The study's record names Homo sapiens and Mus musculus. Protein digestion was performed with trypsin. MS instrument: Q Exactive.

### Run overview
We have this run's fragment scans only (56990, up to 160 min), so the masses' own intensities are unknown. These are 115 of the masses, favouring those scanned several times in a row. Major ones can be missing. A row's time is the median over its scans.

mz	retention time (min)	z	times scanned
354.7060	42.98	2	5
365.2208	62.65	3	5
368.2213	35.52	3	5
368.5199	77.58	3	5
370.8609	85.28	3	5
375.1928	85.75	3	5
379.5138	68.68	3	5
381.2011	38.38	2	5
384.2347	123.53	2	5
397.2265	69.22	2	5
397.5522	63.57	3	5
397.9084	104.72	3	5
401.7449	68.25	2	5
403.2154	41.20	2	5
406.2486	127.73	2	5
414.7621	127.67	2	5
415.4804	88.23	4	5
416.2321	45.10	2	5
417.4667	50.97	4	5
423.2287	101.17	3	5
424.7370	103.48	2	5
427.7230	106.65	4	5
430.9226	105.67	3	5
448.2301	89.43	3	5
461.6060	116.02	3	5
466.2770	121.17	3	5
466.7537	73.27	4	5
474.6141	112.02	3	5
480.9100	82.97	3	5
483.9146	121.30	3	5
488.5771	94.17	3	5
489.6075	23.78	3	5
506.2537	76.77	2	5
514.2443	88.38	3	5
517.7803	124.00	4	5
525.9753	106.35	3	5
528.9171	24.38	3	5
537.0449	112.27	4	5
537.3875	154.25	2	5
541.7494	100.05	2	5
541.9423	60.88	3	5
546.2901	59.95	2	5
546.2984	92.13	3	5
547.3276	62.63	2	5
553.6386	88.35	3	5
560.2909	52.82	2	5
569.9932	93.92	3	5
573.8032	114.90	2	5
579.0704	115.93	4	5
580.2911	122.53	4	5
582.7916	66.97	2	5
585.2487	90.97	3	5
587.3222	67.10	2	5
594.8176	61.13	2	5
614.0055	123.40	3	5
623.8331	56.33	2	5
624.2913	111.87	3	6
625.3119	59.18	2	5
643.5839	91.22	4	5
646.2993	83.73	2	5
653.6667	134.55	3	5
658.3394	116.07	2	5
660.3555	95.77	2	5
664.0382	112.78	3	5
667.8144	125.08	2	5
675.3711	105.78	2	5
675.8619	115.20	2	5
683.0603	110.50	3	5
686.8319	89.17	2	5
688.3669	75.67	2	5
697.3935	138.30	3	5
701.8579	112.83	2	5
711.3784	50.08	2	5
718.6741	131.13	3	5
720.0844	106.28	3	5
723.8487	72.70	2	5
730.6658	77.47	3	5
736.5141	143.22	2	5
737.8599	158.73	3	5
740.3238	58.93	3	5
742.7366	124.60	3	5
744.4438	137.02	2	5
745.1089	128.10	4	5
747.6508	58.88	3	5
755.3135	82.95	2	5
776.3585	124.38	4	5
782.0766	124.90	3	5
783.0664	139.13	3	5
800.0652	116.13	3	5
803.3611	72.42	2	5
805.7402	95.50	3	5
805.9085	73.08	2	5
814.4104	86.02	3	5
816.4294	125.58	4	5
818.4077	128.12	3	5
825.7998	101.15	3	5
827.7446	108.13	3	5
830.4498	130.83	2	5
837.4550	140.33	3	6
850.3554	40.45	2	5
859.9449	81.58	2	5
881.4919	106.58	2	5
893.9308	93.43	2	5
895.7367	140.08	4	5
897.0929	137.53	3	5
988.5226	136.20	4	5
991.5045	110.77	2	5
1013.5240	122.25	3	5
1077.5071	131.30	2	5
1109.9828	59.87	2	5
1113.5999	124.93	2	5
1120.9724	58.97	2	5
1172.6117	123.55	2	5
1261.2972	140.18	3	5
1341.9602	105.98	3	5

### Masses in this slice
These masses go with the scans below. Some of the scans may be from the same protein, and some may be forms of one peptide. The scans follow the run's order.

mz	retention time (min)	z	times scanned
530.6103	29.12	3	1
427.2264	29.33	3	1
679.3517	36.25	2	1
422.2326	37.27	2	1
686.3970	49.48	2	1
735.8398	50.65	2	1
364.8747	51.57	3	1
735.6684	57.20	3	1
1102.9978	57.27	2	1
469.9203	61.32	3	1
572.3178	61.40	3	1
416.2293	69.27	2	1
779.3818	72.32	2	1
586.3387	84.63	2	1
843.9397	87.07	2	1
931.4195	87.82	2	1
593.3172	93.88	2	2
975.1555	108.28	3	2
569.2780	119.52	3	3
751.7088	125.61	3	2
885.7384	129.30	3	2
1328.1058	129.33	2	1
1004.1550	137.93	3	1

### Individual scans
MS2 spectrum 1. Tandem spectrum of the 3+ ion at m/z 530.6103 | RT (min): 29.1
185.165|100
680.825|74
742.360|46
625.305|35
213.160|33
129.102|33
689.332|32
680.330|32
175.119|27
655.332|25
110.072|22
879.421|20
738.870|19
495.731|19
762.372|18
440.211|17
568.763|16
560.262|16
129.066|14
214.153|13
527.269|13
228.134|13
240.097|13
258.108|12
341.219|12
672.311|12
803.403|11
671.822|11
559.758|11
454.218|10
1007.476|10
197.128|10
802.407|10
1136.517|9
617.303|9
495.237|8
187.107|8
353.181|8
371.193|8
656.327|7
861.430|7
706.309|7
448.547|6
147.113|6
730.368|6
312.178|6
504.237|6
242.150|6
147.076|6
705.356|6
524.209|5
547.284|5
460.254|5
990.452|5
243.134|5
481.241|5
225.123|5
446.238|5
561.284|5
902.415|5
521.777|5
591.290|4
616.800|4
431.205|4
Ranking: {"IVQIEQHSGASQHR": 0.99}
Fragment matches:
185.165|100 a2
680.825|74 y12-NH3^2+
742.360|46 y7
625.305|35 y11^2+
213.160|33 b2
129.102|33 unknown
689.332|32 y12^2+
680.330|32 y12-H2O^2+
175.119|27 y1
655.332|25 y6
110.072|22 immonium H
879.421|20 y8
738.870|19 y13^2+
495.731|19 y9-NH3^2+
762.372|18 unknown
440.211|17 y8^2+
568.763|16 y10^2+
560.262|16 unknown
129.066|14 int GA
214.153|13 int QI-CO
527.269|13 y4
228.134|13 int VQ
240.097|13 int EQ-H2O
258.108|12 int EQ
341.219|12 b3
672.311|12 unknown
803.403|11 unknown
671.822|11 unknown
559.758|11 y10-H2O^2+
454.218|10 unknown
1007.476|10 y9
197.128|10 unknown
802.407|10 unknown
1136.517|9 y10
617.303|9 unknown
495.237|8 y9-H2O^2+
187.107|8 unknown
353.181|8 int QIE-H2O
371.193|8 int QIE
656.327|7 unknown
861.430|7 unknown
706.309|7 unknown
448.547|6 unknown
147.113|6 unknown
730.368|6 unknown
312.178|6 y2
504.237|6 y9^2+
242.150|6 int QI
147.076|6 unknown
705.356|6 unknown
524.209|5 unknown
547.284|5 unknown
460.254|5 unknown
990.452|5 y9-NH3
243.134|5 int IE
481.241|5 unknown
225.123|5 int IE-H2O
446.238|5 unknown
561.284|5 unknown
902.415|5 unknown
521.777|5 unknown
591.290|4 unknown
616.800|4 unknown
431.205|4 y8-H2O^2+

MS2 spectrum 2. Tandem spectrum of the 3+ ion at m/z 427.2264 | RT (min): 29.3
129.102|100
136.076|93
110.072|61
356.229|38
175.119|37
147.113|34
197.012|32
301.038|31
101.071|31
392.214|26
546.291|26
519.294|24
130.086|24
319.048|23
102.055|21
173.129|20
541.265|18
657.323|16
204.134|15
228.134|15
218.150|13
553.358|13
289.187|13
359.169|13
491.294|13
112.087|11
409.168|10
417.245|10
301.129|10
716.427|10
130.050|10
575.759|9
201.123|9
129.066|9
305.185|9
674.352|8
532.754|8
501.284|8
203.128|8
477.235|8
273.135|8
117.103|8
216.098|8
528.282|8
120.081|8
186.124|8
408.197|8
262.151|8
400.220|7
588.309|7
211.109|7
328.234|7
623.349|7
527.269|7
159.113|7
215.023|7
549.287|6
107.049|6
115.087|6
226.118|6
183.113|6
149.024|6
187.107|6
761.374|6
Ranking: {"KGGLYSQEQAAK": 0.99}
Fragment matches:
129.102|100 y1-H2O
136.076|93 immonium Y
110.072|61 unknown
356.229|38 b4
175.119|37 unknown
147.113|34 y1
197.012|32 unknown
301.038|31 unknown
101.071|31 immonium Q
392.214|26 unknown
546.291|26 y5
519.294|24 b5
130.086|24 y1-NH3
319.048|23 unknown
102.055|21 immonium E
173.129|20 unknown
541.265|18 unknown
657.323|16 y6-NH3
204.134|15 unknown
228.134|15 int GGL
218.150|13 y2
553.358|13 unknown
289.187|13 y3
359.169|13 unknown
491.294|13 a5
112.087|11 unknown
409.168|10 unknown
417.245|10 y4
301.129|10 unknown
716.427|10 unknown
130.050|10 unknown
575.759|9 unknown
201.123|9 y2-NH3
129.066|9 unknown
305.185|9 unknown
674.352|8 y6
532.754|8 unknown
501.284|8 b5-H2O
203.128|8 unknown
477.235|8 unknown
273.135|8 unknown
117.103|8 unknown
216.098|8 unknown
528.282|8 y5-H2O
120.081|8 unknown
186.124|8 b2
408.197|8 unknown
262.151|8 unknown
400.220|7 y4-NH3
588.309|7 b6-H2O
211.109|7 unknown
328.234|7 a4
623.349|7 unknown
527.269|7 unknown
159.113|7 unknown
215.023|7 unknown
549.287|6 unknown
107.049|6 unknown
115.087|6 unknown
226.118|6 b3-NH3
183.113|6 unknown
149.024|6 unknown
187.107|6 unknown
761.374|6 y7

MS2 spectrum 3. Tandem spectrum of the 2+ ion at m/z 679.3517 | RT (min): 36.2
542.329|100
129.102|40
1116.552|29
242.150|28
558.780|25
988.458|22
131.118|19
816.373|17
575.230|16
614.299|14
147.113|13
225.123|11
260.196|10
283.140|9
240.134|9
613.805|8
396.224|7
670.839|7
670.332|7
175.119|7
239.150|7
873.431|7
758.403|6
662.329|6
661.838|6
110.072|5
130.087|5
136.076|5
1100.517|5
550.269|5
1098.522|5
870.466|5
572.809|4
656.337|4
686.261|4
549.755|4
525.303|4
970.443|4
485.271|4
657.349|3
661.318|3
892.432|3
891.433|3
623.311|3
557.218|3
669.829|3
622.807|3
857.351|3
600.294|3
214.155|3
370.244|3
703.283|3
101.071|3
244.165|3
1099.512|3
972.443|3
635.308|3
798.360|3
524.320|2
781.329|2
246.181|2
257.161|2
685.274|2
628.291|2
Ranking: {"LQKDDTDPGQLK": 0.99}
Fragment matches:
542.329|100 y5
129.102|40 y1-H2O
1116.552|29 y10
242.150|28 b2
558.780|25 y10^2+
988.458|22 y9
131.118|19 unknown
816.373|17 b7
575.230|16 unknown
614.299|14 y11-NH3^2+
147.113|13 y1
225.123|11 b2-NH3
260.196|10 y2
283.140|9 int PGQ
240.134|9 unknown
613.805|8 y11-H2O^2+
396.224|7 int PGQL
670.839|7 p-NH3^2+
670.332|7 unknown
175.119|7 unknown
239.150|7 unknown
873.431|7 y8
758.403|6 y7
662.329|6 unknown
661.838|6 unknown
110.072|5 unknown
130.087|5 y1-NH3
136.076|5 unknown
1100.517|5 unknown
550.269|5 y10-NH3^2+
1098.522|5 unknown
870.466|5 unknown
572.809|4 unknown
656.337|4 unknown
686.261|4 unknown
549.755|4 b10^2+
525.303|4 y5-NH3
970.443|4 b9
485.271|4 b4
657.349|3 unknown
661.318|3 unknown
892.432|3 unknown
891.433|3 unknown
623.311|3 y11^2+ M+1
557.218|3 unknown
669.829|3 unknown
622.807|3 y11^2+
857.351|3 unknown
600.294|3 b5
214.155|3 a2
370.244|3 b3
703.283|3 unknown
101.071|3 immonium Q
244.165|3 unknown
1099.512|3 unknown
972.443|3 unknown
635.308|3 unknown
798.360|3 b7-H2O
524.320|2 unknown
781.329|2 unknown
246.181|2 unknown
257.161|2 int QK
685.274|2 unknown
628.291|2 unknown

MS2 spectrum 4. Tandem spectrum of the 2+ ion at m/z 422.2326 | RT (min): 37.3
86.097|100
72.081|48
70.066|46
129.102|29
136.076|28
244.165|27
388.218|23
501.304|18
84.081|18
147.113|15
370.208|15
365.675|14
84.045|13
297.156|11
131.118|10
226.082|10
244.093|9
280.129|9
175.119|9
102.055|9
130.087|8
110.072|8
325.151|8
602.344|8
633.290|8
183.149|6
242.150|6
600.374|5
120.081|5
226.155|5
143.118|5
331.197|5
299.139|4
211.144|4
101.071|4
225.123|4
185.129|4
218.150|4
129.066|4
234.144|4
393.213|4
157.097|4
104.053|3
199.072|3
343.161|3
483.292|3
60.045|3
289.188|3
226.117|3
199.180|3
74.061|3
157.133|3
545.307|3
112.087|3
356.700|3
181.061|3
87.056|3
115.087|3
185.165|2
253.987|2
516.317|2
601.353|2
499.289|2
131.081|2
Ranking: {"ENVLGSPK": 0.99}
Fragment matches:
86.097|100 immonium L/I
72.081|48 immonium V
70.066|46 immonium P
129.102|29 y1-H2O
136.076|28 unknown
244.165|27 y2
388.218|23 y4
501.304|18 y5
84.081|18 immonium K-NH3
147.113|15 y1
370.208|15 y4-H2O
365.675|14 unknown
84.045|13 immonium E-H2O
297.156|11 unknown
131.118|10 unknown
226.082|10 b2-H2O
244.093|9 b2
280.129|9 unknown
175.119|9 unknown
102.055|9 a1
130.087|8 y1-NH3
110.072|8 unknown
325.151|8 b3-H2O
602.344|8 unknown
633.290|8 unknown
183.149|6 unknown
242.150|6 y5-H2O^2+
600.374|5 y6
120.081|5 unknown
226.155|5 y2-H2O
143.118|5 unknown
331.197|5 y3
299.139|4 unknown
211.144|4 unknown
101.071|4 unknown
225.123|4 unknown
185.129|4 unknown
218.150|4 unknown
129.066|4 unknown
234.144|4 unknown
393.213|4 unknown
157.097|4 unknown
104.053|3 unknown
199.072|3 unknown
343.161|3 b3
483.292|3 y5-H2O
60.045|3 immonium S
289.188|3 unknown
226.117|3 unknown
199.180|3 unknown
74.061|3 unknown
157.133|3 unknown
545.307|3 unknown
112.087|3 unknown
356.700|3 unknown
181.061|3 unknown
87.056|3 immonium N
115.087|3 unknown
185.165|2 unknown
253.987|2 unknown
516.317|2 unknown
601.353|2 unknown
499.289|2 unknown
131.081|2 unknown

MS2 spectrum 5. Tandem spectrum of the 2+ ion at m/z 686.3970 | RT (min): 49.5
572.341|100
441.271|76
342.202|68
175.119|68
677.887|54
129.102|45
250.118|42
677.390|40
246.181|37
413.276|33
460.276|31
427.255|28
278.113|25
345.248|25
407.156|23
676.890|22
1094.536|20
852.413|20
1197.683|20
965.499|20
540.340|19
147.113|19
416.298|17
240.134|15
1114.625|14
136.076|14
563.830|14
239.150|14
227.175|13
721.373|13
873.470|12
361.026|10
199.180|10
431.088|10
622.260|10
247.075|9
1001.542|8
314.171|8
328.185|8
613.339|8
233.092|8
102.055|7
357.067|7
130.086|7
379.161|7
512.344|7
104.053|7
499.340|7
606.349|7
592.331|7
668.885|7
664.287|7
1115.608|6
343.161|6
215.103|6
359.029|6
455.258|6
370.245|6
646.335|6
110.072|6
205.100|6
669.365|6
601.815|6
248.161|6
Ranking: {"QKLQDLNDLRK as its M+1 isotope": 0.75}
Fragment matches:
572.341|100 unknown
441.271|76 unknown
342.202|68 unknown
175.119|68 unknown
677.887|54 p-H2O^2+ M+2
129.102|45 y1-H2O
250.118|42 unknown
677.390|40 p-H2O^2+ M+1
246.181|37 unknown
413.276|33 unknown
460.276|31 unknown
427.255|28 unknown
278.113|25 unknown
345.248|25 unknown
407.156|23 unknown
676.890|22 p-H2O^2+
1094.536|20 unknown
852.413|20 unknown
1197.683|20 unknown
965.499|20 unknown
540.340|19 unknown
147.113|19 y1
416.298|17 y3
240.134|15 b2-NH3
1114.625|14 y9
136.076|14 unknown
563.830|14 unknown
239.150|14 b2-H2O
227.175|13 unknown
721.373|13 unknown
873.470|12 y7
361.026|10 unknown
199.180|10 unknown
431.088|10 unknown
622.260|10 unknown
247.075|9 unknown
1001.542|8 y8
314.171|8 unknown
328.185|8 unknown
613.339|8 b5
233.092|8 unknown
102.055|7 unknown
357.067|7 unknown
130.086|7 y1-NH3
379.161|7 unknown
512.344|7 unknown
104.053|7 unknown
499.340|7 unknown
606.349|7 unknown
592.331|7 unknown
668.885|7 unknown
664.287|7 unknown
1115.608|6 unknown
343.161|6 unknown
215.103|6 unknown
359.029|6 unknown
455.258|6 unknown
370.245|6 b3
646.335|6 unknown
110.072|6 unknown
205.100|6 unknown
669.365|6 unknown
601.815|6 unknown
248.161|6 unknown

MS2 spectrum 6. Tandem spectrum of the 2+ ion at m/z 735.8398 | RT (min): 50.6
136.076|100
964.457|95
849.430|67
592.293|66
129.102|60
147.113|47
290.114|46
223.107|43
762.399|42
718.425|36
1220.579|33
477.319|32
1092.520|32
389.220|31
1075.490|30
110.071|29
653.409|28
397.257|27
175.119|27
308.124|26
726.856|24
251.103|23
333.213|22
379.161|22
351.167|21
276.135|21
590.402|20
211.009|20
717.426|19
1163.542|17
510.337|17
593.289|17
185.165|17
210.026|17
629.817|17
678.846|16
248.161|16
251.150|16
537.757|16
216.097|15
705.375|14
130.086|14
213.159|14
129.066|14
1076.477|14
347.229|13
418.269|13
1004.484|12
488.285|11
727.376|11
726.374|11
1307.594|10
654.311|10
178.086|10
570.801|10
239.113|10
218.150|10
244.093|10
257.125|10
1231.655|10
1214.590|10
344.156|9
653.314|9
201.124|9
Ranking: {"YSGAQDSGIGSDSVK": 0.99}
Fragment matches:
136.076|100 immonium Y
964.457|95 y10
849.430|67 y9
592.293|66 y6
129.102|60 y1-H2O
147.113|47 y1
290.114|46 b3-H2O
223.107|43 a2
762.399|42 y8
718.425|36 unknown
1220.579|33 y13
477.319|32 unknown
1092.520|32 y11
389.220|31 unknown
1075.490|30 y11-NH3
110.071|29 unknown
653.409|28 unknown
397.257|27 unknown
175.119|27 unknown
308.124|26 b3
726.856|24 unknown
251.103|23 b2
333.213|22 y3
379.161|22 b4
351.167|21 a4
276.135|21 unknown
590.402|20 unknown
211.009|20 unknown
717.426|19 unknown
1163.542|17 unknown
510.337|17 unknown
593.289|17 unknown
185.165|17 unknown
210.026|17 unknown
629.817|17 unknown
678.846|16 unknown
248.161|16 unknown
251.150|16 unknown
537.757|16 y11-H2O^2+
216.097|15 int SGA
705.375|14 y7
130.086|14 y1-NH3
213.159|14 unknown
129.066|14 int GA
1076.477|14 unknown
347.229|13 unknown
418.269|13 unknown
1004.484|12 unknown
488.285|11 unknown
727.376|11 unknown
726.374|11 unknown
1307.594|10 unknown
654.311|10 y14^2+
178.086|10 unknown
570.801|10 unknown
239.113|10 unknown
218.150|10 unknown
244.093|10 int QD
257.125|10 int GAQ
1231.655|10 unknown
1214.590|10 unknown
344.156|9 int SGAQ
653.314|9 unknown
201.124|9 unknown

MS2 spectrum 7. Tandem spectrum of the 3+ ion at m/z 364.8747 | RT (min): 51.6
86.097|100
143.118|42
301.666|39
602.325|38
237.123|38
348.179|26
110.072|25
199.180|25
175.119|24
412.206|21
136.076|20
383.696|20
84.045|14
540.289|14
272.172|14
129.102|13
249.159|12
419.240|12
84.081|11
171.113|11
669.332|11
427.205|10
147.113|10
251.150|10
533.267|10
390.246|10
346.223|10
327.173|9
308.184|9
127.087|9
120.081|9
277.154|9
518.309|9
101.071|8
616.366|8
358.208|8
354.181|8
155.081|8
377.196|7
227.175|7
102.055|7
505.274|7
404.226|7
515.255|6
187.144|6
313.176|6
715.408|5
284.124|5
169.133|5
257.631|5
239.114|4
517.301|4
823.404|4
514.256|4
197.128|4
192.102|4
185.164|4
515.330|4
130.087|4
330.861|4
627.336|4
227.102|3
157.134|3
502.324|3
Ranking: {"TYLLPDKSR": 0.98}
Fragment matches:
86.097|100 immonium L/I
143.118|42 unknown
301.666|39 y5^2+
602.325|38 y5
237.123|38 a2
348.179|26 unknown
110.072|25 unknown
199.180|25 unknown
175.119|24 y1
412.206|21 unknown
136.076|20 immonium Y
383.696|20 unknown
84.045|14 unknown
540.289|14 unknown
272.172|14 unknown
129.102|13 unknown
249.159|12 unknown
419.240|12 unknown
84.081|11 immonium K-NH3
171.113|11 unknown
669.332|11 unknown
427.205|10 unknown
147.113|10 unknown
251.150|10 unknown
533.267|10 unknown
390.246|10 y3
346.223|10 unknown
327.173|9 unknown
308.184|9 unknown
127.087|9 unknown
120.081|9 unknown
277.154|9 unknown
518.309|9 unknown
101.071|8 unknown
616.366|8 unknown
358.208|8 y6^2+
354.181|8 unknown
155.081|8 unknown
377.196|7 unknown
227.175|7 unknown
102.055|7 unknown
505.274|7 y4
404.226|7 unknown
515.255|6 unknown
187.144|6 unknown
313.176|6 unknown
715.408|5 y6
284.124|5 unknown
169.133|5 unknown
257.631|5 unknown
239.114|4 unknown
517.301|4 unknown
823.404|4 unknown
514.256|4 unknown
197.128|4 unknown
192.102|4 unknown
185.164|4 unknown
515.330|4 unknown
130.087|4 unknown
330.861|4 unknown
627.336|4 unknown
227.102|3 unknown
157.134|3 unknown
502.324|3 unknown
Likely interfering peptide: GLVGPELHDR [z=3] - 171.11 (b2), 427.21 (y3), 540.29 (y4), 669.33 (y5), 823.40 (y7)

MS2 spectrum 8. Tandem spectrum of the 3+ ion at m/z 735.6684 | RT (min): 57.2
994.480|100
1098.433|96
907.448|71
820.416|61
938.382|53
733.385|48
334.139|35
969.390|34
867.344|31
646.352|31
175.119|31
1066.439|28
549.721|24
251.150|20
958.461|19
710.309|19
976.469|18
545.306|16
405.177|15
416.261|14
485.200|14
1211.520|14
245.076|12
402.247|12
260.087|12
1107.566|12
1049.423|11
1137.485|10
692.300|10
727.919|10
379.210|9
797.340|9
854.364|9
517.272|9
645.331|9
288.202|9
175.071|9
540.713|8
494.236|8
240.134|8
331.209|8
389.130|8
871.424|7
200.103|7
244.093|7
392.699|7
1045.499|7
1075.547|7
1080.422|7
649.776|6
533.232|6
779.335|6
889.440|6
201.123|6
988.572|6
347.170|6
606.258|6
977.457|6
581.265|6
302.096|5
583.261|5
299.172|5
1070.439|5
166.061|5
Ranking: {"IHQDSESGDELSSSSTEQIR": 0.99}
Fragment matches:
994.480|100 y9
1098.433|96 b10
907.448|71 y8
820.416|61 y7
938.382|53 unknown
733.385|48 y6
334.139|35 unknown
969.390|34 b9
867.344|31 unknown
646.352|31 y5
175.119|31 y1
1066.439|28 unknown
549.721|24 b10^2+
251.150|20 b2
958.461|19 unknown
710.309|19 b6
976.469|18 y9-H2O
545.306|16 y4
405.177|15 unknown
416.261|14 y3
485.200|14 b9^2+
1211.520|14 b11
245.076|12 int DE
402.247|12 unknown
260.087|12 int SGD
1107.566|12 y10
1049.423|11 unknown
1137.485|10 unknown
692.300|10 b6-H2O
727.919|10 unknown
379.210|9 b3
797.340|9 b7
854.364|9 b8
517.272|9 unknown
645.331|9 unknown
288.202|9 y2
175.071|9 int SS
540.713|8 b10-H2O^2+
494.236|8 b4
240.134|8 unknown
331.209|8 unknown
389.130|8 int ESGD
871.424|7 unknown
200.103|7 unknown
244.093|7 int QD
392.699|7 unknown
1045.499|7 unknown
1075.547|7 unknown
1080.422|7 b10-H2O
649.776|6 b12^2+
533.232|6 unknown
779.335|6 b7-H2O
889.440|6 y8-H2O
201.123|6 int LS
988.572|6 unknown
347.170|6 unknown
606.258|6 b11^2+
977.457|6 y9-NH3
581.265|6 b5
302.096|5 int GDE
583.261|5 unknown
299.172|5 unknown
1070.439|5 a10
166.061|5 unknown

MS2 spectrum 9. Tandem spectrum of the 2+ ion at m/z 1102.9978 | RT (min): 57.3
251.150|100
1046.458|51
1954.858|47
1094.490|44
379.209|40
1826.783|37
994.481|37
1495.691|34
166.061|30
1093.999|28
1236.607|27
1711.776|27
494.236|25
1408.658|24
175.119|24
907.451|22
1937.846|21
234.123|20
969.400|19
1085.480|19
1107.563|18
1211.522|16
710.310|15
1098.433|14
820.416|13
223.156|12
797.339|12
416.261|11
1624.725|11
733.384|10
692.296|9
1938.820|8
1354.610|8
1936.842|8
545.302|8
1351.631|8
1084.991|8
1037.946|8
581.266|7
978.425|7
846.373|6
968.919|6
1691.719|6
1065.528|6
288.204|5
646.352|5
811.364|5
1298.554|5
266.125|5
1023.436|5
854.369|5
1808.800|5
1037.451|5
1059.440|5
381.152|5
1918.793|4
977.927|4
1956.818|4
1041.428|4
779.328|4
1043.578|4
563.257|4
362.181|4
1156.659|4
The same neutral mass as scan 8, at another charge and at about the same time. Shared peaks include scan 8's y3, y4, y5, y6, y7, y8, y9 and y10.
Ranking: {"IHQDSESGDELSSSSTEQIR": 0.99}
Fragment matches:
251.150|100 b2
1046.458|51 y19^2+
1954.858|47 y18
1094.490|44 p-NH3^2+
379.209|40 b3
1826.783|37 y17
994.481|37 y9
1495.691|34 y14
166.061|30 unknown
1093.999|28 p-H2O^2+
1236.607|27 y11
1711.776|27 y16
494.236|25 b4
1408.658|24 y13
175.119|24 y1
907.451|22 y8
1937.846|21 y18-NH3
234.123|20 unknown
969.400|19 b9
1085.480|19 unknown
1107.563|18 y10
1211.522|16 b11
710.310|15 b6
1098.433|14 b10
820.416|13 y7
223.156|12 a2
797.339|12 b7
416.261|11 y3
1624.725|11 y15
733.384|10 y6
692.296|9 b6-H2O
1938.820|8 unknown
1354.610|8 unknown
1936.842|8 y18-H2O
545.302|8 y4
1351.631|8 y12
1084.991|8 unknown
1037.946|8 y19-NH3^2+
581.266|7 b5
978.425|7 y18^2+ M+1
846.373|6 unknown
968.919|6 y18-H2O^2+
1691.719|6 unknown
1065.528|6 unknown
288.204|5 y2
646.352|5 y5
811.364|5 unknown
1298.554|5 b12
266.125|5 int HQ
1023.436|5 unknown
854.369|5 b8
1808.800|5 y17-H2O
1037.451|5 y19-H2O^2+
1059.440|5 unknown
381.152|5 int HQD
1918.793|4 unknown
977.927|4 y18^2+
1956.818|4 unknown
1041.428|4 unknown
779.328|4 b7-H2O
1043.578|4 unknown
563.257|4 b5-H2O
362.181|4 b3-NH3
1156.659|4 unknown

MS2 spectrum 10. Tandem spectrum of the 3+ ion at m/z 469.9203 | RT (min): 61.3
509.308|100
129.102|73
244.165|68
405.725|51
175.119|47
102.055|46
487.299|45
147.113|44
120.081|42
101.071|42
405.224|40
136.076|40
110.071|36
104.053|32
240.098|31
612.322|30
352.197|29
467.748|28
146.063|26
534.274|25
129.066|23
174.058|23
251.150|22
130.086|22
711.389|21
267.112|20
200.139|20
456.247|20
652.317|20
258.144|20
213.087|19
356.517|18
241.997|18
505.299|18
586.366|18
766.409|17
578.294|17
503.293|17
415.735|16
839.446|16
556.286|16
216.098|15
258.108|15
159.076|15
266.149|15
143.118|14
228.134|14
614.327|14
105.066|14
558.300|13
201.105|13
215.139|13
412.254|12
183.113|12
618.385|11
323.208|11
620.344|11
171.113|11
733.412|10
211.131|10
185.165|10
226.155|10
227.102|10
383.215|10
Ranking: {"QVLPMQVTQHAR": 0.95}
Fragment matches:
509.308|100 unknown
129.102|73 unknown
244.165|68 unknown
405.725|51 unknown
175.119|47 y1
102.055|46 unknown
487.299|45 unknown
147.113|44 unknown
120.081|42 unknown
101.071|42 a1
405.224|40 unknown
136.076|40 unknown
110.071|36 immonium H
104.053|32 immonium M
240.098|31 unknown
612.322|30 y5
352.197|29 unknown
467.748|28 unknown
146.063|26 unknown
534.274|25 y9^2+
129.066|23 unknown
174.058|23 unknown
251.150|22 unknown
130.086|22 unknown
711.389|21 y6
267.112|20 unknown
200.139|20 a2
456.247|20 unknown
652.317|20 unknown
258.144|20 unknown
213.087|19 unknown
356.517|18 y9^3+
241.997|18 unknown
505.299|18 unknown
586.366|18 unknown
766.409|17 unknown
578.294|17 unknown
503.293|17 unknown
415.735|16 unknown
839.446|16 y7
556.286|16 unknown
216.098|15 unknown
258.108|15 unknown
159.076|15 unknown
266.149|15 unknown
143.118|14 unknown
228.134|14 b2
614.327|14 unknown
105.066|14 unknown
558.300|13 unknown
201.105|13 unknown
215.139|13 unknown
412.254|12 unknown
183.113|12 unknown
618.385|11 unknown
323.208|11 b3-H2O
620.344|11 unknown
171.113|11 unknown
733.412|10 unknown
211.131|10 unknown
185.165|10 unknown
226.155|10 unknown
227.102|10 unknown
383.215|10 y3
Likely interfering peptide: HLTPEPDIVASTK [z=3] - 147.11 (y1), 251.15 (b2), 352.20 (b3), 505.30 (y5), 578.29 (b5), 618.39 (y6), 733.41 (y7)

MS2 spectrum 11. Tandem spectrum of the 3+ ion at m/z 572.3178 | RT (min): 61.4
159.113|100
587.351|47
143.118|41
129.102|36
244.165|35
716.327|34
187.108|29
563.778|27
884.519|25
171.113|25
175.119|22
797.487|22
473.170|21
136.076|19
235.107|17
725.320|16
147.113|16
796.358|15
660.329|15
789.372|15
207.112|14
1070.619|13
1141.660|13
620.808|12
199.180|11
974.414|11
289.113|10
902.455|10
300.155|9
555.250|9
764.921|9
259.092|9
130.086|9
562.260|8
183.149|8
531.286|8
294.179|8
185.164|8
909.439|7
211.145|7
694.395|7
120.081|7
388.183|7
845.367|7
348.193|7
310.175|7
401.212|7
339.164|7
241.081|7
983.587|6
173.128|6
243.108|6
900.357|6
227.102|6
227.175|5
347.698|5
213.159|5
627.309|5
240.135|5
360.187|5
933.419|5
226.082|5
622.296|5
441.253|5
Ranking: {"SVSSNVASVSPIPAGSKK": 0.90}
Fragment matches:
159.113|100 a2
587.351|47 y6
143.118|41 unknown
129.102|36 y1-H2O
244.165|35 unknown
716.327|34 unknown
187.108|29 b2
563.778|27 unknown
884.519|25 y9
171.113|25 unknown
175.119|22 unknown
797.487|22 y8
473.170|21 unknown
136.076|19 unknown
235.107|17 unknown
725.320|16 unknown
147.113|16 y1
796.358|15 unknown
660.329|15 unknown
789.372|15 unknown
207.112|14 unknown
1070.619|13 y11
1141.660|13 y12
620.808|12 unknown
199.180|11 unknown
974.414|11 unknown
289.113|10 int SSN
902.455|10 unknown
300.155|9 unknown
555.250|9 unknown
764.921|9 y16^2+
259.092|9 unknown
130.086|9 y1-NH3
562.260|8 unknown
183.149|8 unknown
531.286|8 unknown
294.179|8 y6^2+
185.164|8 unknown
909.439|7 unknown
211.145|7 unknown
694.395|7 unknown
120.081|7 unknown
388.183|7 int VSSN
845.367|7 unknown
348.193|7 unknown
310.175|7 unknown
401.212|7 unknown
339.164|7 unknown
241.081|7 unknown
983.587|6 y10
173.128|6 unknown
243.108|6 unknown
900.357|6 unknown
227.102|6 unknown
227.175|5 unknown
347.698|5 unknown
213.159|5 unknown
627.309|5 b7-H2O
240.135|5 unknown
360.187|5 unknown
933.419|5 unknown
226.082|5 unknown
622.296|5 unknown
441.253|5 unknown
Likely interfering peptide: GLEEPEMDPK [z=2] - 171.11 (b2), 244.17 (y2), 300.16 (b3), 716.33 (y6), 845.37 (y7), 974.41 (y8)

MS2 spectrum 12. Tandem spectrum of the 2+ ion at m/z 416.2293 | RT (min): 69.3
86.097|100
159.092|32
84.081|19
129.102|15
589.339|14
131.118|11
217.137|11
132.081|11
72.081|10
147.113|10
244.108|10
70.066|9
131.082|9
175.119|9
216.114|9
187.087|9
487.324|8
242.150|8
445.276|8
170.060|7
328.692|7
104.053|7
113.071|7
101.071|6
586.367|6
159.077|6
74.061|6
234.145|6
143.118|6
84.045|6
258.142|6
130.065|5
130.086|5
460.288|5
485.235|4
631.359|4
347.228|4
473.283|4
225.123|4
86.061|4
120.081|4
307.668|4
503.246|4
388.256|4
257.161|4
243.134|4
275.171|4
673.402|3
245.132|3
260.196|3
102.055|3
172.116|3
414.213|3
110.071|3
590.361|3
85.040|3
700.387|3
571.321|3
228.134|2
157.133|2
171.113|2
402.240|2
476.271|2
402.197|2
Ranking: {"QVQELSK": 0.45, "QIDQLSK": 0.40}
The fragments do not clearly separate these candidates.
Fragment matches (top candidate):
86.097|100 immonium L/I
159.092|32 unknown
84.081|19 immonium K-NH3
129.102|15 y1-H2O
589.339|14 unknown
131.118|11 unknown
217.137|11 unknown
132.081|11 unknown
72.081|10 immonium V
147.113|10 y1
244.108|10 unknown
70.066|9 unknown
131.082|9 unknown
175.119|9 unknown
216.114|9 unknown
187.087|9 unknown
487.324|8 unknown
242.150|8 unknown
445.276|8 unknown
170.060|7 unknown
328.692|7 unknown
104.053|7 unknown
113.071|7 unknown
101.071|6 a1
586.367|6 unknown
159.077|6 unknown
74.061|6 unknown
234.145|6 y2
143.118|6 unknown
84.045|6 immonium E-H2O
258.142|6 unknown
130.065|5 unknown
130.086|5 y1-NH3
460.288|5 unknown
485.235|4 b4
631.359|4 unknown
347.228|4 y3
473.283|4 unknown
225.123|4 unknown
86.061|4 unknown
120.081|4 unknown
307.668|4 unknown
503.246|4 unknown
388.256|4 unknown
257.161|4 unknown
243.134|4 unknown
275.171|4 unknown
673.402|3 unknown
245.132|3 unknown
260.196|3 unknown
102.055|3 immonium E
172.116|3 unknown
414.213|3 unknown
110.071|3 unknown
590.361|3 unknown
85.040|3 unknown
700.387|3 unknown
571.321|3 unknown
228.134|2 b2
157.133|2 unknown
171.113|2 unknown
402.240|2 unknown
476.271|2 y4
402.197|2 unknown

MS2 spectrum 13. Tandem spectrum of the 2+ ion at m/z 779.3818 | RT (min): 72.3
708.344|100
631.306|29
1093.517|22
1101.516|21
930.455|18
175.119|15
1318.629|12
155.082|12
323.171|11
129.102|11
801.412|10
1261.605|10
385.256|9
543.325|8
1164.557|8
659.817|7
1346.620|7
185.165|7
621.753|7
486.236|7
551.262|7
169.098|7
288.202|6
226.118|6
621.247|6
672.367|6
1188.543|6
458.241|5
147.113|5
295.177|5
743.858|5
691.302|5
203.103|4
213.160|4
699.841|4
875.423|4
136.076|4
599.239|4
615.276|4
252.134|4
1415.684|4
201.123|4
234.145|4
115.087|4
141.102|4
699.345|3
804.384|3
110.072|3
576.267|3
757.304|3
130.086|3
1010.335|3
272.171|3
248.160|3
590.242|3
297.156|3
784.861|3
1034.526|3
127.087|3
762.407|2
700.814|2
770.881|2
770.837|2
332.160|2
Ranking: {"AAPGPAYEEEGTPLR": 0.99}
Fragment matches:
708.344|100 y13^2+
631.306|29 y11^2+
1093.517|22 y9
1101.516|21 unknown
930.455|18 y8
175.119|15 y1
1318.629|12 y12
155.082|12 int PG
323.171|11 int APGP
129.102|11 unknown
801.412|10 y7
1261.605|10 y11
385.256|9 y3
543.325|8 y5
1164.557|8 y10
659.817|7 y12^2+
1346.620|7 unknown
185.165|7 unknown
621.753|7 unknown
486.236|7 int PGPAY
551.262|7 unknown
169.098|7 int AP
288.202|6 y2
226.118|6 int APG
621.247|6 unknown
672.367|6 y6
1188.543|6 unknown
458.241|5 unknown
147.113|5 unknown
295.177|5 unknown
743.858|5 y14^2+
691.302|5 unknown
203.103|4 unknown
213.160|4 unknown
699.841|4 y13-H2O^2+ M+1
875.423|4 unknown
136.076|4 immonium Y
599.239|4 unknown
615.276|4 int PGPAYE
252.134|4 int PGP
1415.684|4 y13
201.123|4 unknown
234.145|4 unknown
115.087|4 a2
141.102|4 int AP-CO
699.345|3 y13-H2O^2+
804.384|3 unknown
110.072|3 unknown
576.267|3 unknown
757.304|3 unknown
130.086|3 unknown
1010.335|3 unknown
272.171|3 unknown
248.160|3 unknown
590.242|3 int PAYEE
297.156|3 b4
784.861|3 unknown
1034.526|3 unknown
127.087|3 int PG-CO
762.407|2 unknown
700.814|2 unknown
770.881|2 unknown
770.837|2 unknown
332.160|2 int PAY
Likely interfering peptide: VLGTSPEAIDSAENR [z=2] - 213.16 (b2), 691.30 (y6), 804.38 (y7), 875.42 (y8), 1101.52 (y10), 1188.54 (y11), 1346.62 (y13)

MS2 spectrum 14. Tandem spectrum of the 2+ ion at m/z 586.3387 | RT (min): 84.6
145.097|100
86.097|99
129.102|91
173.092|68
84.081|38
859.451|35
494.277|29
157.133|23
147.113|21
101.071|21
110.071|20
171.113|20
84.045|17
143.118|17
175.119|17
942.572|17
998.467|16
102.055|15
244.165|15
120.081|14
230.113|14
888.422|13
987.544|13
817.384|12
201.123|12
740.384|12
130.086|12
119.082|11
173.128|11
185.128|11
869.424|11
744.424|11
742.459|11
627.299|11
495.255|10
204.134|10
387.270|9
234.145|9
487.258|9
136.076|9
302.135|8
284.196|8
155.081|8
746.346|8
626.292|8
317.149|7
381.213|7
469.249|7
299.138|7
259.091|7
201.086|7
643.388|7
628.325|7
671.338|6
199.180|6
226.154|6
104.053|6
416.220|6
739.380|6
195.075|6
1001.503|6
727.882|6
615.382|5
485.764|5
Ranking: {"ALKDEIDVLR": 0.99}
Fragment matches:
145.097|100 unknown
86.097|99 immonium L/I
129.102|91 unknown
173.092|68 unknown
84.081|38 immonium K-NH3
859.451|35 y7
494.277|29 y8^2+
157.133|23 a2
147.113|21 unknown
101.071|21 unknown
110.071|20 unknown
171.113|20 unknown
84.045|17 immonium E-H2O
143.118|17 unknown
175.119|17 y1
942.572|17 unknown
998.467|16 unknown
102.055|15 immonium E
244.165|15 unknown
120.081|14 unknown
230.113|14 unknown
888.422|13 unknown
987.544|13 y8
817.384|12 unknown
201.123|12 unknown
740.384|12 unknown
130.086|12 unknown
119.082|11 unknown
173.128|11 unknown
185.128|11 b2
869.424|11 unknown
744.424|11 y6
742.459|11 unknown
627.299|11 unknown
495.255|10 unknown
204.134|10 unknown
387.270|9 y3
234.145|9 unknown
487.258|9 unknown
136.076|9 unknown
302.135|8 unknown
284.196|8 unknown
155.081|8 unknown
746.346|8 unknown
626.292|8 unknown
317.149|7 unknown
381.213|7 unknown
469.249|7 unknown
299.138|7 unknown
259.091|7 unknown
201.086|7 unknown
643.388|7 unknown
628.325|7 unknown
671.338|6 unknown
199.180|6 unknown
226.154|6 unknown
104.053|6 unknown
416.220|6 unknown
739.380|6 unknown
195.075|6 unknown
1001.503|6 unknown
727.882|6 unknown
615.382|5 y5
485.764|5 y8-NH3^2+

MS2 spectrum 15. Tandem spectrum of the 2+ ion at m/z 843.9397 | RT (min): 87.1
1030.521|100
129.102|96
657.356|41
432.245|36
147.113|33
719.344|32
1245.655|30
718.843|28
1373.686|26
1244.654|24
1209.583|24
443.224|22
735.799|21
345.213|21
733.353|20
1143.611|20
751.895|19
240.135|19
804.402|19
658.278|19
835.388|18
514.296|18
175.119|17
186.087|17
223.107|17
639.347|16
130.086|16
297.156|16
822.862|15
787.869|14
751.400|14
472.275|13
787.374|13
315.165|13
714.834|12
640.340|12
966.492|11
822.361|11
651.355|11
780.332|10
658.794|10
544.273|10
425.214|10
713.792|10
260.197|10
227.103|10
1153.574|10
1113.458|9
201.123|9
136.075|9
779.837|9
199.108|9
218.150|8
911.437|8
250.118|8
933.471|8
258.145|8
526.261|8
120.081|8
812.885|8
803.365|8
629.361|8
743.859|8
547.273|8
Ranking: {"GQKETLPSIWDSPTK": 0.99}
Fragment matches:
1030.521|100 y9
129.102|96 y1-H2O
657.356|41 b6
432.245|36 y4
147.113|33 y1
719.344|32 unknown
1245.655|30 y11 M+1
718.843|28 unknown
1373.686|26 y12
1244.654|24 y11
1209.583|24 unknown
443.224|22 b4
735.799|21 unknown
345.213|21 y3
733.353|20 y6
1143.611|20 y10
751.895|19 unknown
240.135|19 int KE-H2O
804.402|19 unknown
658.278|19 unknown
835.388|18 unknown
514.296|18 unknown
175.119|17 unknown
186.087|17 b2
223.107|17 unknown
639.347|16 b6-H2O
130.086|16 y1-NH3
297.156|16 b3-NH3
822.862|15 unknown
787.869|14 unknown
751.400|14 y13^2+
472.275|13 int KETL
787.374|13 unknown
315.165|13 unknown
714.834|12 unknown
640.340|12 unknown
966.492|11 unknown
822.361|11 unknown
651.355|11 unknown
780.332|10 unknown
658.794|10 unknown
544.273|10 b5
425.214|10 b4-H2O
713.792|10 unknown
260.197|10 unknown
227.103|10 unknown
1153.574|10 unknown
1113.458|9 unknown
201.123|9 int SI
136.075|9 unknown
779.837|9 unknown
199.108|9 int PT
218.150|8 unknown
911.437|8 unknown
250.118|8 unknown
933.471|8 y8
258.145|8 int KE
526.261|8 b5-H2O
120.081|8 unknown
812.885|8 unknown
803.365|8 unknown
629.361|8 a6
743.859|8 unknown
547.273|8 y5

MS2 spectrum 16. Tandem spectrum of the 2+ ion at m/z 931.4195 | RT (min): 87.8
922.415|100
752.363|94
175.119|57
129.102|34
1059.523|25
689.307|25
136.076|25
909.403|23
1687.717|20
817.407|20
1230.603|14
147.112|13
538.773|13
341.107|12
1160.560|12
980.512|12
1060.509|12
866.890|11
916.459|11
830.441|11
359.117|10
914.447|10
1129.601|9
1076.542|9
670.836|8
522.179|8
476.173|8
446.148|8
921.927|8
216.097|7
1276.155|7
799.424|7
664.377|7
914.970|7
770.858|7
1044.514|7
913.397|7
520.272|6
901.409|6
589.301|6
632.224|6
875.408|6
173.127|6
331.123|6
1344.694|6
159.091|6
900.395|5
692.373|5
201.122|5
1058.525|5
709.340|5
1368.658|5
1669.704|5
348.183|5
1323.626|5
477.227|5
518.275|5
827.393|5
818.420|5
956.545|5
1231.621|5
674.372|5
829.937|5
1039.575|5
Ranking: {"TNDDWWQVKPDENSK": 0.99}
Fragment matches:
922.415|100 p-H2O^2+
752.363|94 unknown
175.119|57 unknown
129.102|34 y1-H2O
1059.523|25 unknown
689.307|25 y6
136.076|25 unknown
909.403|23 unknown
1687.717|20 unknown
817.407|20 y7
1230.603|14 y10
147.112|13 y1
538.773|13 unknown
341.107|12 int DEN-H2O
1160.560|12 unknown
980.512|12 unknown
1060.509|12 unknown
866.890|11 unknown
916.459|11 y8
830.441|11 unknown
359.117|10 int DEN
914.447|10 unknown
1129.601|9 unknown
1076.542|9 unknown
670.836|8 unknown
522.179|8 unknown
476.173|8 unknown
446.148|8 b4
921.927|8 unknown
216.097|7 b2
1276.155|7 unknown
799.424|7 unknown
664.377|7 unknown
914.970|7 unknown
770.858|7 unknown
1044.514|7 y9
913.397|7 unknown
520.272|6 unknown
901.409|6 unknown
589.301|6 unknown
632.224|6 b5
875.408|6 unknown
173.127|6 unknown
331.123|6 b3
1344.694|6 unknown
159.091|6 immonium W
900.395|5 unknown
692.373|5 unknown
201.122|5 unknown
1058.525|5 unknown
709.340|5 unknown
1368.658|5 unknown
1669.704|5 unknown
348.183|5 y3
1323.626|5 unknown
477.227|5 y4
518.275|5 unknown
827.393|5 unknown
818.420|5 unknown
956.545|5 unknown
1231.621|5 unknown
674.372|5 unknown
829.937|5 unknown
1039.575|5 unknown

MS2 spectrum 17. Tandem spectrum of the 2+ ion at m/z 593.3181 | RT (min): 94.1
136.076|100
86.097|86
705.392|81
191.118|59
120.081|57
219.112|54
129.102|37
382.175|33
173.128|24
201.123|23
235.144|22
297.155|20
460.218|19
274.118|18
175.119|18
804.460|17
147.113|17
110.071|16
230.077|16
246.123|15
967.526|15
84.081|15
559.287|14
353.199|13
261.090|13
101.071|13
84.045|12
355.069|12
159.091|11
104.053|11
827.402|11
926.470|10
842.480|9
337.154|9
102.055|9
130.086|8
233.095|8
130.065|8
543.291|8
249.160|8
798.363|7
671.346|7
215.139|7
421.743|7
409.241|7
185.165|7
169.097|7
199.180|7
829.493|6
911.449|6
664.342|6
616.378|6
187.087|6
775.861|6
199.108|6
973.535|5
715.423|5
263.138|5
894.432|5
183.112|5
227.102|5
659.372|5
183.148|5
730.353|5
Ranking: {"AFYVPAQYVK": 0.99}
Fragment matches:
136.076|100 immonium Y
86.097|86 unknown
705.392|81 y6
191.118|59 a2
120.081|57 immonium F
219.112|54 b2
129.102|37 y1-H2O
382.175|33 b3
173.128|24 unknown
201.123|23 unknown
235.144|22 int YV-CO
297.155|20 int PAQ
460.218|19 int PAQY
274.118|18 unknown
175.119|18 unknown
804.460|17 y7
147.113|17 y1
110.071|16 unknown
230.077|16 unknown
246.123|15 unknown
967.526|15 y8
84.081|15 immonium K-NH3
559.287|14 int PAQYV
353.199|13 y6^2+
261.090|13 unknown
101.071|13 immonium Q
84.045|12 immonium Q-NH3
355.069|12 unknown
159.091|11 unknown
104.053|11 unknown
827.402|11 unknown
926.470|10 unknown
842.480|9 unknown
337.154|9 unknown
102.055|9 unknown
130.086|8 y1-NH3
233.095|8 unknown
130.065|8 unknown
543.291|8 unknown
249.160|8 unknown
798.363|7 unknown
671.346|7 unknown
215.139|7 unknown
421.743|7 unknown
409.241|7 y3
185.165|7 unknown
169.097|7 int PA
199.180|7 unknown
829.493|6 unknown
911.449|6 unknown
664.342|6 unknown
616.378|6 unknown
187.087|6 unknown
775.861|6 unknown
199.108|6 unknown
973.535|5 unknown
715.423|5 unknown
263.138|5 int YV
894.432|5 unknown
183.112|5 unknown
227.102|5 unknown
659.372|5 unknown
183.148|5 unknown
730.353|5 unknown

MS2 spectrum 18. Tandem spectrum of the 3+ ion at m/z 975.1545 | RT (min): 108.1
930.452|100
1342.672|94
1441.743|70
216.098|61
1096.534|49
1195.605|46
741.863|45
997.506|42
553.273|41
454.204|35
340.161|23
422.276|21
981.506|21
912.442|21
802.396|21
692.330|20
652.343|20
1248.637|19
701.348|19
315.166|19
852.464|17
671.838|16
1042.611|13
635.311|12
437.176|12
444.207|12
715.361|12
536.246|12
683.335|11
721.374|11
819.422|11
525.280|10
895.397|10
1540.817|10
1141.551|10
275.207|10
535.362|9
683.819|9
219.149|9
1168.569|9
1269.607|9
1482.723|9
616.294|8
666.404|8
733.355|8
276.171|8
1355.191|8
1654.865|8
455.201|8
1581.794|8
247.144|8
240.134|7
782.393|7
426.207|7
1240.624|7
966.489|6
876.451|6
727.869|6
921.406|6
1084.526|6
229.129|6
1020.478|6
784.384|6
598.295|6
Ranking: {"SQVEKETQPGGQNVVFVDEGEMIFKK": 0.99}
Fragment matches:
930.452|100 b8
1342.672|94 y11
1441.743|70 y12
216.098|61 b2
1096.534|49 y9
1195.605|46 y10
741.863|45 b14^2+
997.506|42 y18^2+
553.273|41 int PGGQNV
454.204|35 int PGGQN
340.161|23 int QPGG
422.276|21 y3
981.506|21 y8
912.442|21 b8-H2O
802.396|21 b7
692.330|20 b13^2+
652.343|20 unknown
1248.637|19 unknown
701.348|19 b6
315.166|19 b3
852.464|17 y7
671.838|16 y11^2+
1042.611|13 unknown
635.311|12 b12^2+
437.176|12 unknown
444.207|12 b4
715.361|12 unknown
536.246|12 unknown
683.335|11 b6-H2O
721.374|11 y12^2+
819.422|11 y14-NH3^2+
525.280|10 unknown
895.397|10 unknown
1540.817|10 y13
1141.551|10 b11
275.207|10 y2
535.362|9 y4
683.819|9 b13-NH3^2+
219.149|9 int VF-CO
1168.569|9 unknown
1269.607|9 b12
1482.723|9 b14
616.294|8 unknown
666.404|8 y5
733.355|8 b14-NH3^2+
276.171|8 int FK
1355.191|8 unknown
1654.865|8 y14
455.201|8 unknown
1581.794|8 b15
247.144|8 int VF
240.134|7 unknown
782.393|7 b15-H2O^2+
426.207|7 unknown
1240.624|7 y22^2+
966.489|6 unknown
876.451|6 unknown
727.869|6 unknown
921.406|6 unknown
1084.526|6 b10
229.129|6 unknown
1020.478|6 unknown
784.384|6 b7-H2O
598.295|6 unknown

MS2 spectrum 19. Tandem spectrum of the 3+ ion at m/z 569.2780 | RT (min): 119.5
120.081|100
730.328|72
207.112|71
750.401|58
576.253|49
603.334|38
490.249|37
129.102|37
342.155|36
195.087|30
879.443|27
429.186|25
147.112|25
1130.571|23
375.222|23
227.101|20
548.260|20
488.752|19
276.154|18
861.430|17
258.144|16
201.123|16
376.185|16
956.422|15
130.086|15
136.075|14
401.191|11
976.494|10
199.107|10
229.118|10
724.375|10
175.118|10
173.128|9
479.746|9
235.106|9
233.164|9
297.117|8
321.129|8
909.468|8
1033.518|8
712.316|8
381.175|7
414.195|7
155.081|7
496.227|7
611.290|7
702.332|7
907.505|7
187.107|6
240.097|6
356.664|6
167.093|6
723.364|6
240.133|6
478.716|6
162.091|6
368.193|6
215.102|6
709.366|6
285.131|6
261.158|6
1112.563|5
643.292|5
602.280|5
Ranking: {"SFGHFPGPEFLDVEK": 0.99}
Fragment matches:
120.081|100 immonium F
730.328|72 b7
207.112|71 a2
750.401|58 y6
576.253|49 b5
603.334|38 y5
490.249|37 y4
129.102|37 y1-H2O
342.155|36 int FGH
195.087|30 int GH
879.443|27 y7
429.186|25 b4
147.112|25 y1
1130.571|23 y10
375.222|23 y3
227.101|20 int PE
548.260|20 a5
488.752|19 y8^2+
276.154|18 y2
861.430|17 y7-H2O
258.144|16 y2-H2O
201.123|16 int LD-CO
376.185|16 int FLD
956.422|15 b9
130.086|15 y1-NH3
136.075|14 unknown
401.191|11 a4
976.494|10 y8
199.107|10 int PE-CO
229.118|10 int LD
724.375|10 unknown
175.118|10 unknown
173.128|9 unknown
479.746|9 y8-H2O^2+
235.106|9 b2
233.164|9 int FL-CO
297.117|8 unknown
321.129|8 unknown
909.468|8 unknown
1033.518|8 y9
712.316|8 b7-H2O
381.175|7 int PGPE
414.195|7 b8^2+
155.081|7 int PG
496.227|7 unknown
611.290|7 unknown
702.332|7 a7
907.505|7 unknown
187.107|6 int DV-CO
240.097|6 unknown
356.664|6 b7-H2O^2+
167.093|6 int GH-CO
723.364|6 unknown
240.133|6 unknown
478.716|6 b9^2+
162.091|6 unknown
368.193|6 unknown
215.102|6 int DV
709.366|6 unknown
285.131|6 int HF
261.158|6 int FL
1112.563|5 y10-H2O
643.292|5 unknown
602.280|5 int PEFLD

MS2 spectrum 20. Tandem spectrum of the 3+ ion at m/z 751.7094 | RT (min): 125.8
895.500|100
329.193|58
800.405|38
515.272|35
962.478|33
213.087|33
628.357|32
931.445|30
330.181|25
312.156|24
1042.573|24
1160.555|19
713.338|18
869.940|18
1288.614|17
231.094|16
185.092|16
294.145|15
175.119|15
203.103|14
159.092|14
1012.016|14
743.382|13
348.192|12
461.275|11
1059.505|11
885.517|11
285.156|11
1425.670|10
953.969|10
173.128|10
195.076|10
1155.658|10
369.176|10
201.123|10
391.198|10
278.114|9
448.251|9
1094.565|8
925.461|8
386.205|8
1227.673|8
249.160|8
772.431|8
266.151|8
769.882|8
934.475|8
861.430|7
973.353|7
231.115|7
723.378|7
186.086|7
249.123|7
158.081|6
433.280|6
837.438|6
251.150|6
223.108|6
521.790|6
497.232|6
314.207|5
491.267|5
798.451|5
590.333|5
Ranking: {"ETVGQSLLHQTQMGDIWPGR": 0.99}
Fragment matches:
895.500|100 unknown
329.193|58 y3
800.405|38 y7
515.272|35 y4
962.478|33 y17^2+
213.087|33 b2-H2O
628.357|32 y5
931.445|30 y8
330.181|25 unknown
312.156|24 b3-H2O
1042.573|24 unknown
1160.555|19 y10
713.338|18 y12^2+
869.940|18 unknown
1288.614|17 y11
231.094|16 unknown
185.092|16 unknown
294.145|15 unknown
175.119|15 y1
203.103|14 a2
159.092|14 immonium W
1012.016|14 y18^2+
743.382|13 y6
348.192|12 unknown
461.275|11 unknown
1059.505|11 y9
885.517|11 unknown
285.156|11 int VGQ
1425.670|10 y12
953.969|10 b17-H2O^2+
173.128|10 int TV-CO
195.076|10 unknown
1155.658|10 unknown
369.176|10 b4-H2O
201.123|10 int TV
391.198|10 unknown
278.114|9 unknown
448.251|9 unknown
1094.565|8 unknown
925.461|8 y16-NH3^2+
386.205|8 int TVGQ
1227.673|8 unknown
249.160|8 unknown
772.431|8 unknown
266.151|8 unknown
769.882|8 y13^2+
934.475|8 unknown
861.430|7 y15-NH3^2+
973.353|7 unknown
231.115|7 unknown
723.378|7 unknown
186.086|7 int GQ
249.123|7 unknown
158.081|6 unknown
433.280|6 unknown
837.438|6 unknown
251.150|6 int LH
223.108|6 unknown
521.790|6 unknown
497.232|6 b5-H2O
314.207|5 int SLL
491.267|5 unknown
798.451|5 unknown
590.333|5 unknown

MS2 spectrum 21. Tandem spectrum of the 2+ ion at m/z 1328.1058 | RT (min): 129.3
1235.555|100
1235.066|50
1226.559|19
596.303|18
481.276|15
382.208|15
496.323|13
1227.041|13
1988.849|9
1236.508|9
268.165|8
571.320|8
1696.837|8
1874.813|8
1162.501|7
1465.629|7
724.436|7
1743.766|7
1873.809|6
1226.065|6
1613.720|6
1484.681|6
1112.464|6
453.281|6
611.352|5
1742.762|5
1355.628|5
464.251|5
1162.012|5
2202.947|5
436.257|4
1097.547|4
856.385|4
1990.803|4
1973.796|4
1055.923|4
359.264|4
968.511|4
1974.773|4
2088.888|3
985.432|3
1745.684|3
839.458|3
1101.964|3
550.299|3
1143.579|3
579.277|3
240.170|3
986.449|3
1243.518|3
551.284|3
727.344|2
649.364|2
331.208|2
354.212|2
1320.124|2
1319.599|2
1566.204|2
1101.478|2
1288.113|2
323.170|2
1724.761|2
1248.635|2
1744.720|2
Ranking: {"SVPGLNVDMEEEEEEEDIDHLVK": 0.99}
Fragment matches:
1235.555|100 unknown
1235.066|50 y21^2+
1226.559|19 y21-NH3^2+
596.303|18 int PGLNVD
481.276|15 int PGLNV
382.208|15 int PGLN
496.323|13 y4
1227.041|13 unknown
1988.849|9 y16
1236.508|9 unknown
268.165|8 int PGL
571.320|8 unknown
1696.837|8 unknown
1874.813|8 y15 M+1
1162.501|7 unknown
1465.629|7 unknown
724.436|7 y6
1743.766|7 y14 M+1
1873.809|6 y15
1226.065|6 y21-H2O^2+
1613.720|6 y13
1484.681|6 y12
1112.464|6 unknown
453.281|6 unknown
611.352|5 y5
1742.762|5 y14
1355.628|5 y11
464.251|5 unknown
1162.012|5 unknown
2202.947|5 unknown
436.257|4 b5-H2O
1097.547|4 y9
856.385|4 unknown
1990.803|4 unknown
1973.796|4 unknown
1055.923|4 unknown
359.264|4 y3
968.511|4 y8
1974.773|4 unknown
2088.888|3 unknown
985.432|3 unknown
1745.684|3 unknown
839.458|3 y7
1101.964|3 unknown
550.299|3 b6-H2O
1143.579|3 unknown
579.277|3 unknown
240.170|3 unknown
986.449|3 unknown
1243.518|3 unknown
551.284|3 b6-NH3
727.344|2 unknown
649.364|2 b7-H2O
331.208|2 unknown
354.212|2 unknown
1320.124|2 unknown
1319.599|2 p-NH3^2+
1566.204|2 unknown
1101.478|2 y18^2+
1288.113|2 unknown
323.170|2 b4-H2O
1724.761|2 y14-H2O
1248.635|2 unknown
1744.720|2 unknown

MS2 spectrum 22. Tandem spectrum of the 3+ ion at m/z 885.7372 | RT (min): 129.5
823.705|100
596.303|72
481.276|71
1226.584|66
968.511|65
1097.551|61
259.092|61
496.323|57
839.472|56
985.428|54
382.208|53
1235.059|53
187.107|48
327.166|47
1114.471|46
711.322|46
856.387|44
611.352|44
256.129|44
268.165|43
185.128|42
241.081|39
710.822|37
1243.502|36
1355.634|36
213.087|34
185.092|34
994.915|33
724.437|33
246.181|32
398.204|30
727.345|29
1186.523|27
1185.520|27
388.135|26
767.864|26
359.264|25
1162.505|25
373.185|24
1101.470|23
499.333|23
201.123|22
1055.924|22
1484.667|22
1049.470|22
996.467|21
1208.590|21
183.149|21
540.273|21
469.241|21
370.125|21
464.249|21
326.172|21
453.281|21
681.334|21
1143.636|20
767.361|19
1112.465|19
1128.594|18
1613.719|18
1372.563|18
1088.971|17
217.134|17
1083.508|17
Same neutral mass as scan 21, at another charge and at about the same time. Shared peaks include scan 21's y7, y8, y9, y11, y12, y13, y18^2+ and y21^2+.
Ranking: {"SVPGLNVDMEEEEEEEDIDHLVK": 0.99}
Fragment matches:
823.705|100 y21^3+
596.303|72 int PGLNVD
481.276|71 int PGLNV
1226.584|66 y10
968.511|65 y8
1097.551|61 y9
259.092|61 unknown
496.323|57 y4
839.472|56 y7
985.428|54 unknown
382.208|53 int PGLN
1235.059|53 y21^2+
187.107|48 b2
327.166|47 unknown
1114.471|46 unknown
711.322|46 unknown
856.387|44 unknown
611.352|44 y5
256.129|44 unknown
268.165|43 int PGL
185.128|42 unknown
241.081|39 unknown
710.822|37 unknown
1243.502|36 unknown
1355.634|36 y11
213.087|34 unknown
185.092|34 unknown
994.915|33 y16^2+
724.437|33 y6
246.181|32 y2
398.204|30 unknown
727.345|29 unknown
1186.523|27 y20^2+
1185.520|27 unknown
388.135|26 int EEE
767.864|26 unknown
359.264|25 y3
1162.505|25 unknown
373.185|24 unknown
1101.470|23 y18^2+
499.333|23 unknown
201.123|22 unknown
1055.924|22 unknown
1484.667|22 y12
1049.470|22 unknown
996.467|21 unknown
1208.590|21 y10-H2O
183.149|21 unknown
540.273|21 y9-H2O^2+
469.241|21 unknown
370.125|21 int EEE-H2O
464.249|21 unknown
326.172|21 unknown
453.281|21 unknown
681.334|21 unknown
1143.636|20 unknown
767.361|19 unknown
1112.465|19 unknown
1128.594|18 unknown
1613.719|18 y13
1372.563|18 unknown
1088.971|17 unknown
217.134|17 unknown
1083.508|17 unknown

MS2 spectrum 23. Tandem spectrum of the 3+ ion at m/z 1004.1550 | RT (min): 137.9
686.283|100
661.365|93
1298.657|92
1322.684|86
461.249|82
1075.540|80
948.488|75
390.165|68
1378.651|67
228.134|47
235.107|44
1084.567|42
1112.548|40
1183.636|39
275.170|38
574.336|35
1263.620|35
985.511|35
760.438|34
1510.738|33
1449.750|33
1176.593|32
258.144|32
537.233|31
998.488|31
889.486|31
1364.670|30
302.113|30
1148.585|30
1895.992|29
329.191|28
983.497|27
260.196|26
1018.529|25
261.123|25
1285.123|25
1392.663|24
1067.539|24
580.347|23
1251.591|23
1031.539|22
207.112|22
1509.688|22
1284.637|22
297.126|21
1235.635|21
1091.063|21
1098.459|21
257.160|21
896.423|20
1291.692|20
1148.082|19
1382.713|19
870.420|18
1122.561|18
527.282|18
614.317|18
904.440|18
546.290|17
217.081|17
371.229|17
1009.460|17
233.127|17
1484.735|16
Ranking: {"LGVGTGISNGEVVDWM[Oxidation]DSTGEEVSLWQK as its M+1 isotope": 0.70, "LGVGTGISNGEVVDW[Oxidation]MDSTGEEVSLWQK as its M+1 isotope": 0.15}
The peaks do not settle the modification site.
Fragment matches (top candidate):
686.283|100 unknown
661.365|93 y5
1298.657|92 b14
1322.684|86 unknown
461.249|82 y3
1075.540|80 y9
948.488|75 unknown
390.165|68 unknown
1378.651|67 y12
228.134|47 unknown
235.107|44 unknown
1084.567|42 b12
1112.548|40 unknown
1183.636|39 b13
275.170|38 y2
574.336|35 y4
1263.620|35 y11
985.511|35 b11
760.438|34 y6
1510.738|33 unknown
1449.750|33 unknown
1176.593|32 y10
258.144|32 y2-NH3
537.233|31 unknown
998.488|31 unknown
889.486|31 y7
1364.670|30 unknown
302.113|30 unknown
1148.585|30 unknown
1895.992|29 unknown
329.191|28 unknown
983.497|27 unknown
260.196|26 unknown
1018.529|25 y8
261.123|25 unknown
1285.123|25 unknown
1392.663|24 unknown
1067.539|24 b12-NH3
580.347|23 b7-H2O
1251.591|23 unknown
1031.539|22 unknown
207.112|22 unknown
1509.688|22 unknown
1284.637|22 unknown
297.126|21 unknown
1235.635|21 unknown
1091.063|21 unknown
1098.459|21 unknown
257.160|21 y2-H2O
896.423|20 unknown
1291.692|20 unknown
1148.082|19 unknown
1382.713|19 unknown
870.420|18 unknown
1122.561|18 unknown
527.282|18 unknown
614.317|18 unknown
904.440|18 unknown
546.290|17 unknown
217.081|17 unknown
371.229|17 unknown
1009.460|17 unknown
233.127|17 unknown
1484.735|16 b15

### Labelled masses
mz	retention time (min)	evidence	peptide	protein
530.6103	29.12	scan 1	IVQIEQHSGASQHR	VPS13B
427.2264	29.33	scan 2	KGGLYSQEQAAK	GNL3L
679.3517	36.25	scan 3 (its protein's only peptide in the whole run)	LQKDDTDPGQLK	ORC5 (rests on one peptide)
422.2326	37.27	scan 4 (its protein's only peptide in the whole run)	ENVLGSPK	SLC35A1 (rests on one peptide)
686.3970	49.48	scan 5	QKLQDLNDLRK as its M+1 isotope (uncertain)	HOOK1, if the peptide is right
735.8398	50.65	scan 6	YSGAQDSGIGSDSVK	VPS13B
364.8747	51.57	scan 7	TYLLPDKSR	SYTL4
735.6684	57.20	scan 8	IHQDSESGDELSSSSTEQIR	ARHGAP12
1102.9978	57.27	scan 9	IHQDSESGDELSSSSTEQIR	ARHGAP12
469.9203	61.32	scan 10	QVLPMQVTQHAR	VPS13B
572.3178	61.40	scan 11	SVSSNVASVSPIPAGSKK	DYNC1LI1
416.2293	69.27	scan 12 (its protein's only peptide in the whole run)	QVQELSK (only a guess)	PPP1R3A, if the peptide is right (rests on one peptide)
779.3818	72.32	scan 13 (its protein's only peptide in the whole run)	AAPGPAYEEEGTPLR	INAVA (rests on one peptide)
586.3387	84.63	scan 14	ALKDEIDVLR	HOOK1
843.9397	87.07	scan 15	GQKETLPSIWDSPTK	ALG5
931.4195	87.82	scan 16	TNDDWWQVKPDENSK	ARHGAP12
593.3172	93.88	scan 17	AFYVPAQYVK	ARHGAP12
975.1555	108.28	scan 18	SQVEKETQPGGQNVVFVDEGEMIFKK	SYTL4
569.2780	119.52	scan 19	SFGHFPGPEFLDVEK	ARHGAP12
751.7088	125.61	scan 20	ETVGQSLLHQTQMGDIWPGR	SYTL4
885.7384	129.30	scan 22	SVPGLNVDMEEEEEEEDIDHLVK	SYTL4
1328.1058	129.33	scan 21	SVPGLNVDMEEEEEEEDIDHLVK	SYTL4
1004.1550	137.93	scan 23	LGVGTGISNGEVVDWM[Oxidation]DSTGEEVSLWQK as its M+1 isotope (site uncertain)	SYTL4

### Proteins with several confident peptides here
- Scans 1, 6 and 10: 3 peptides of Intermembrane lipid transfer protein VPS13B (VPS13B, Q7Z7G8). These scans cover residues 1788-1802, 1805-1818 and 3566-3577 of its 4022 residues.
- Scans 7, 18, 20, 21, 22 and 23: 5 peptides of Synaptotagmin-like protein 4 (SYTL4, Q96C24). These scans cover residues 150-169, 235-260, 296-318, 399-407 and 618-645 of its 671 residues.
- Scans 8, 9, 16, 17 and 19: 4 peptides of Rho GTPase-activating protein 12 (ARHGAP12, Q8IWW6). These scans cover residues 46-70, 176-190 and 209-228 of its 846 residues.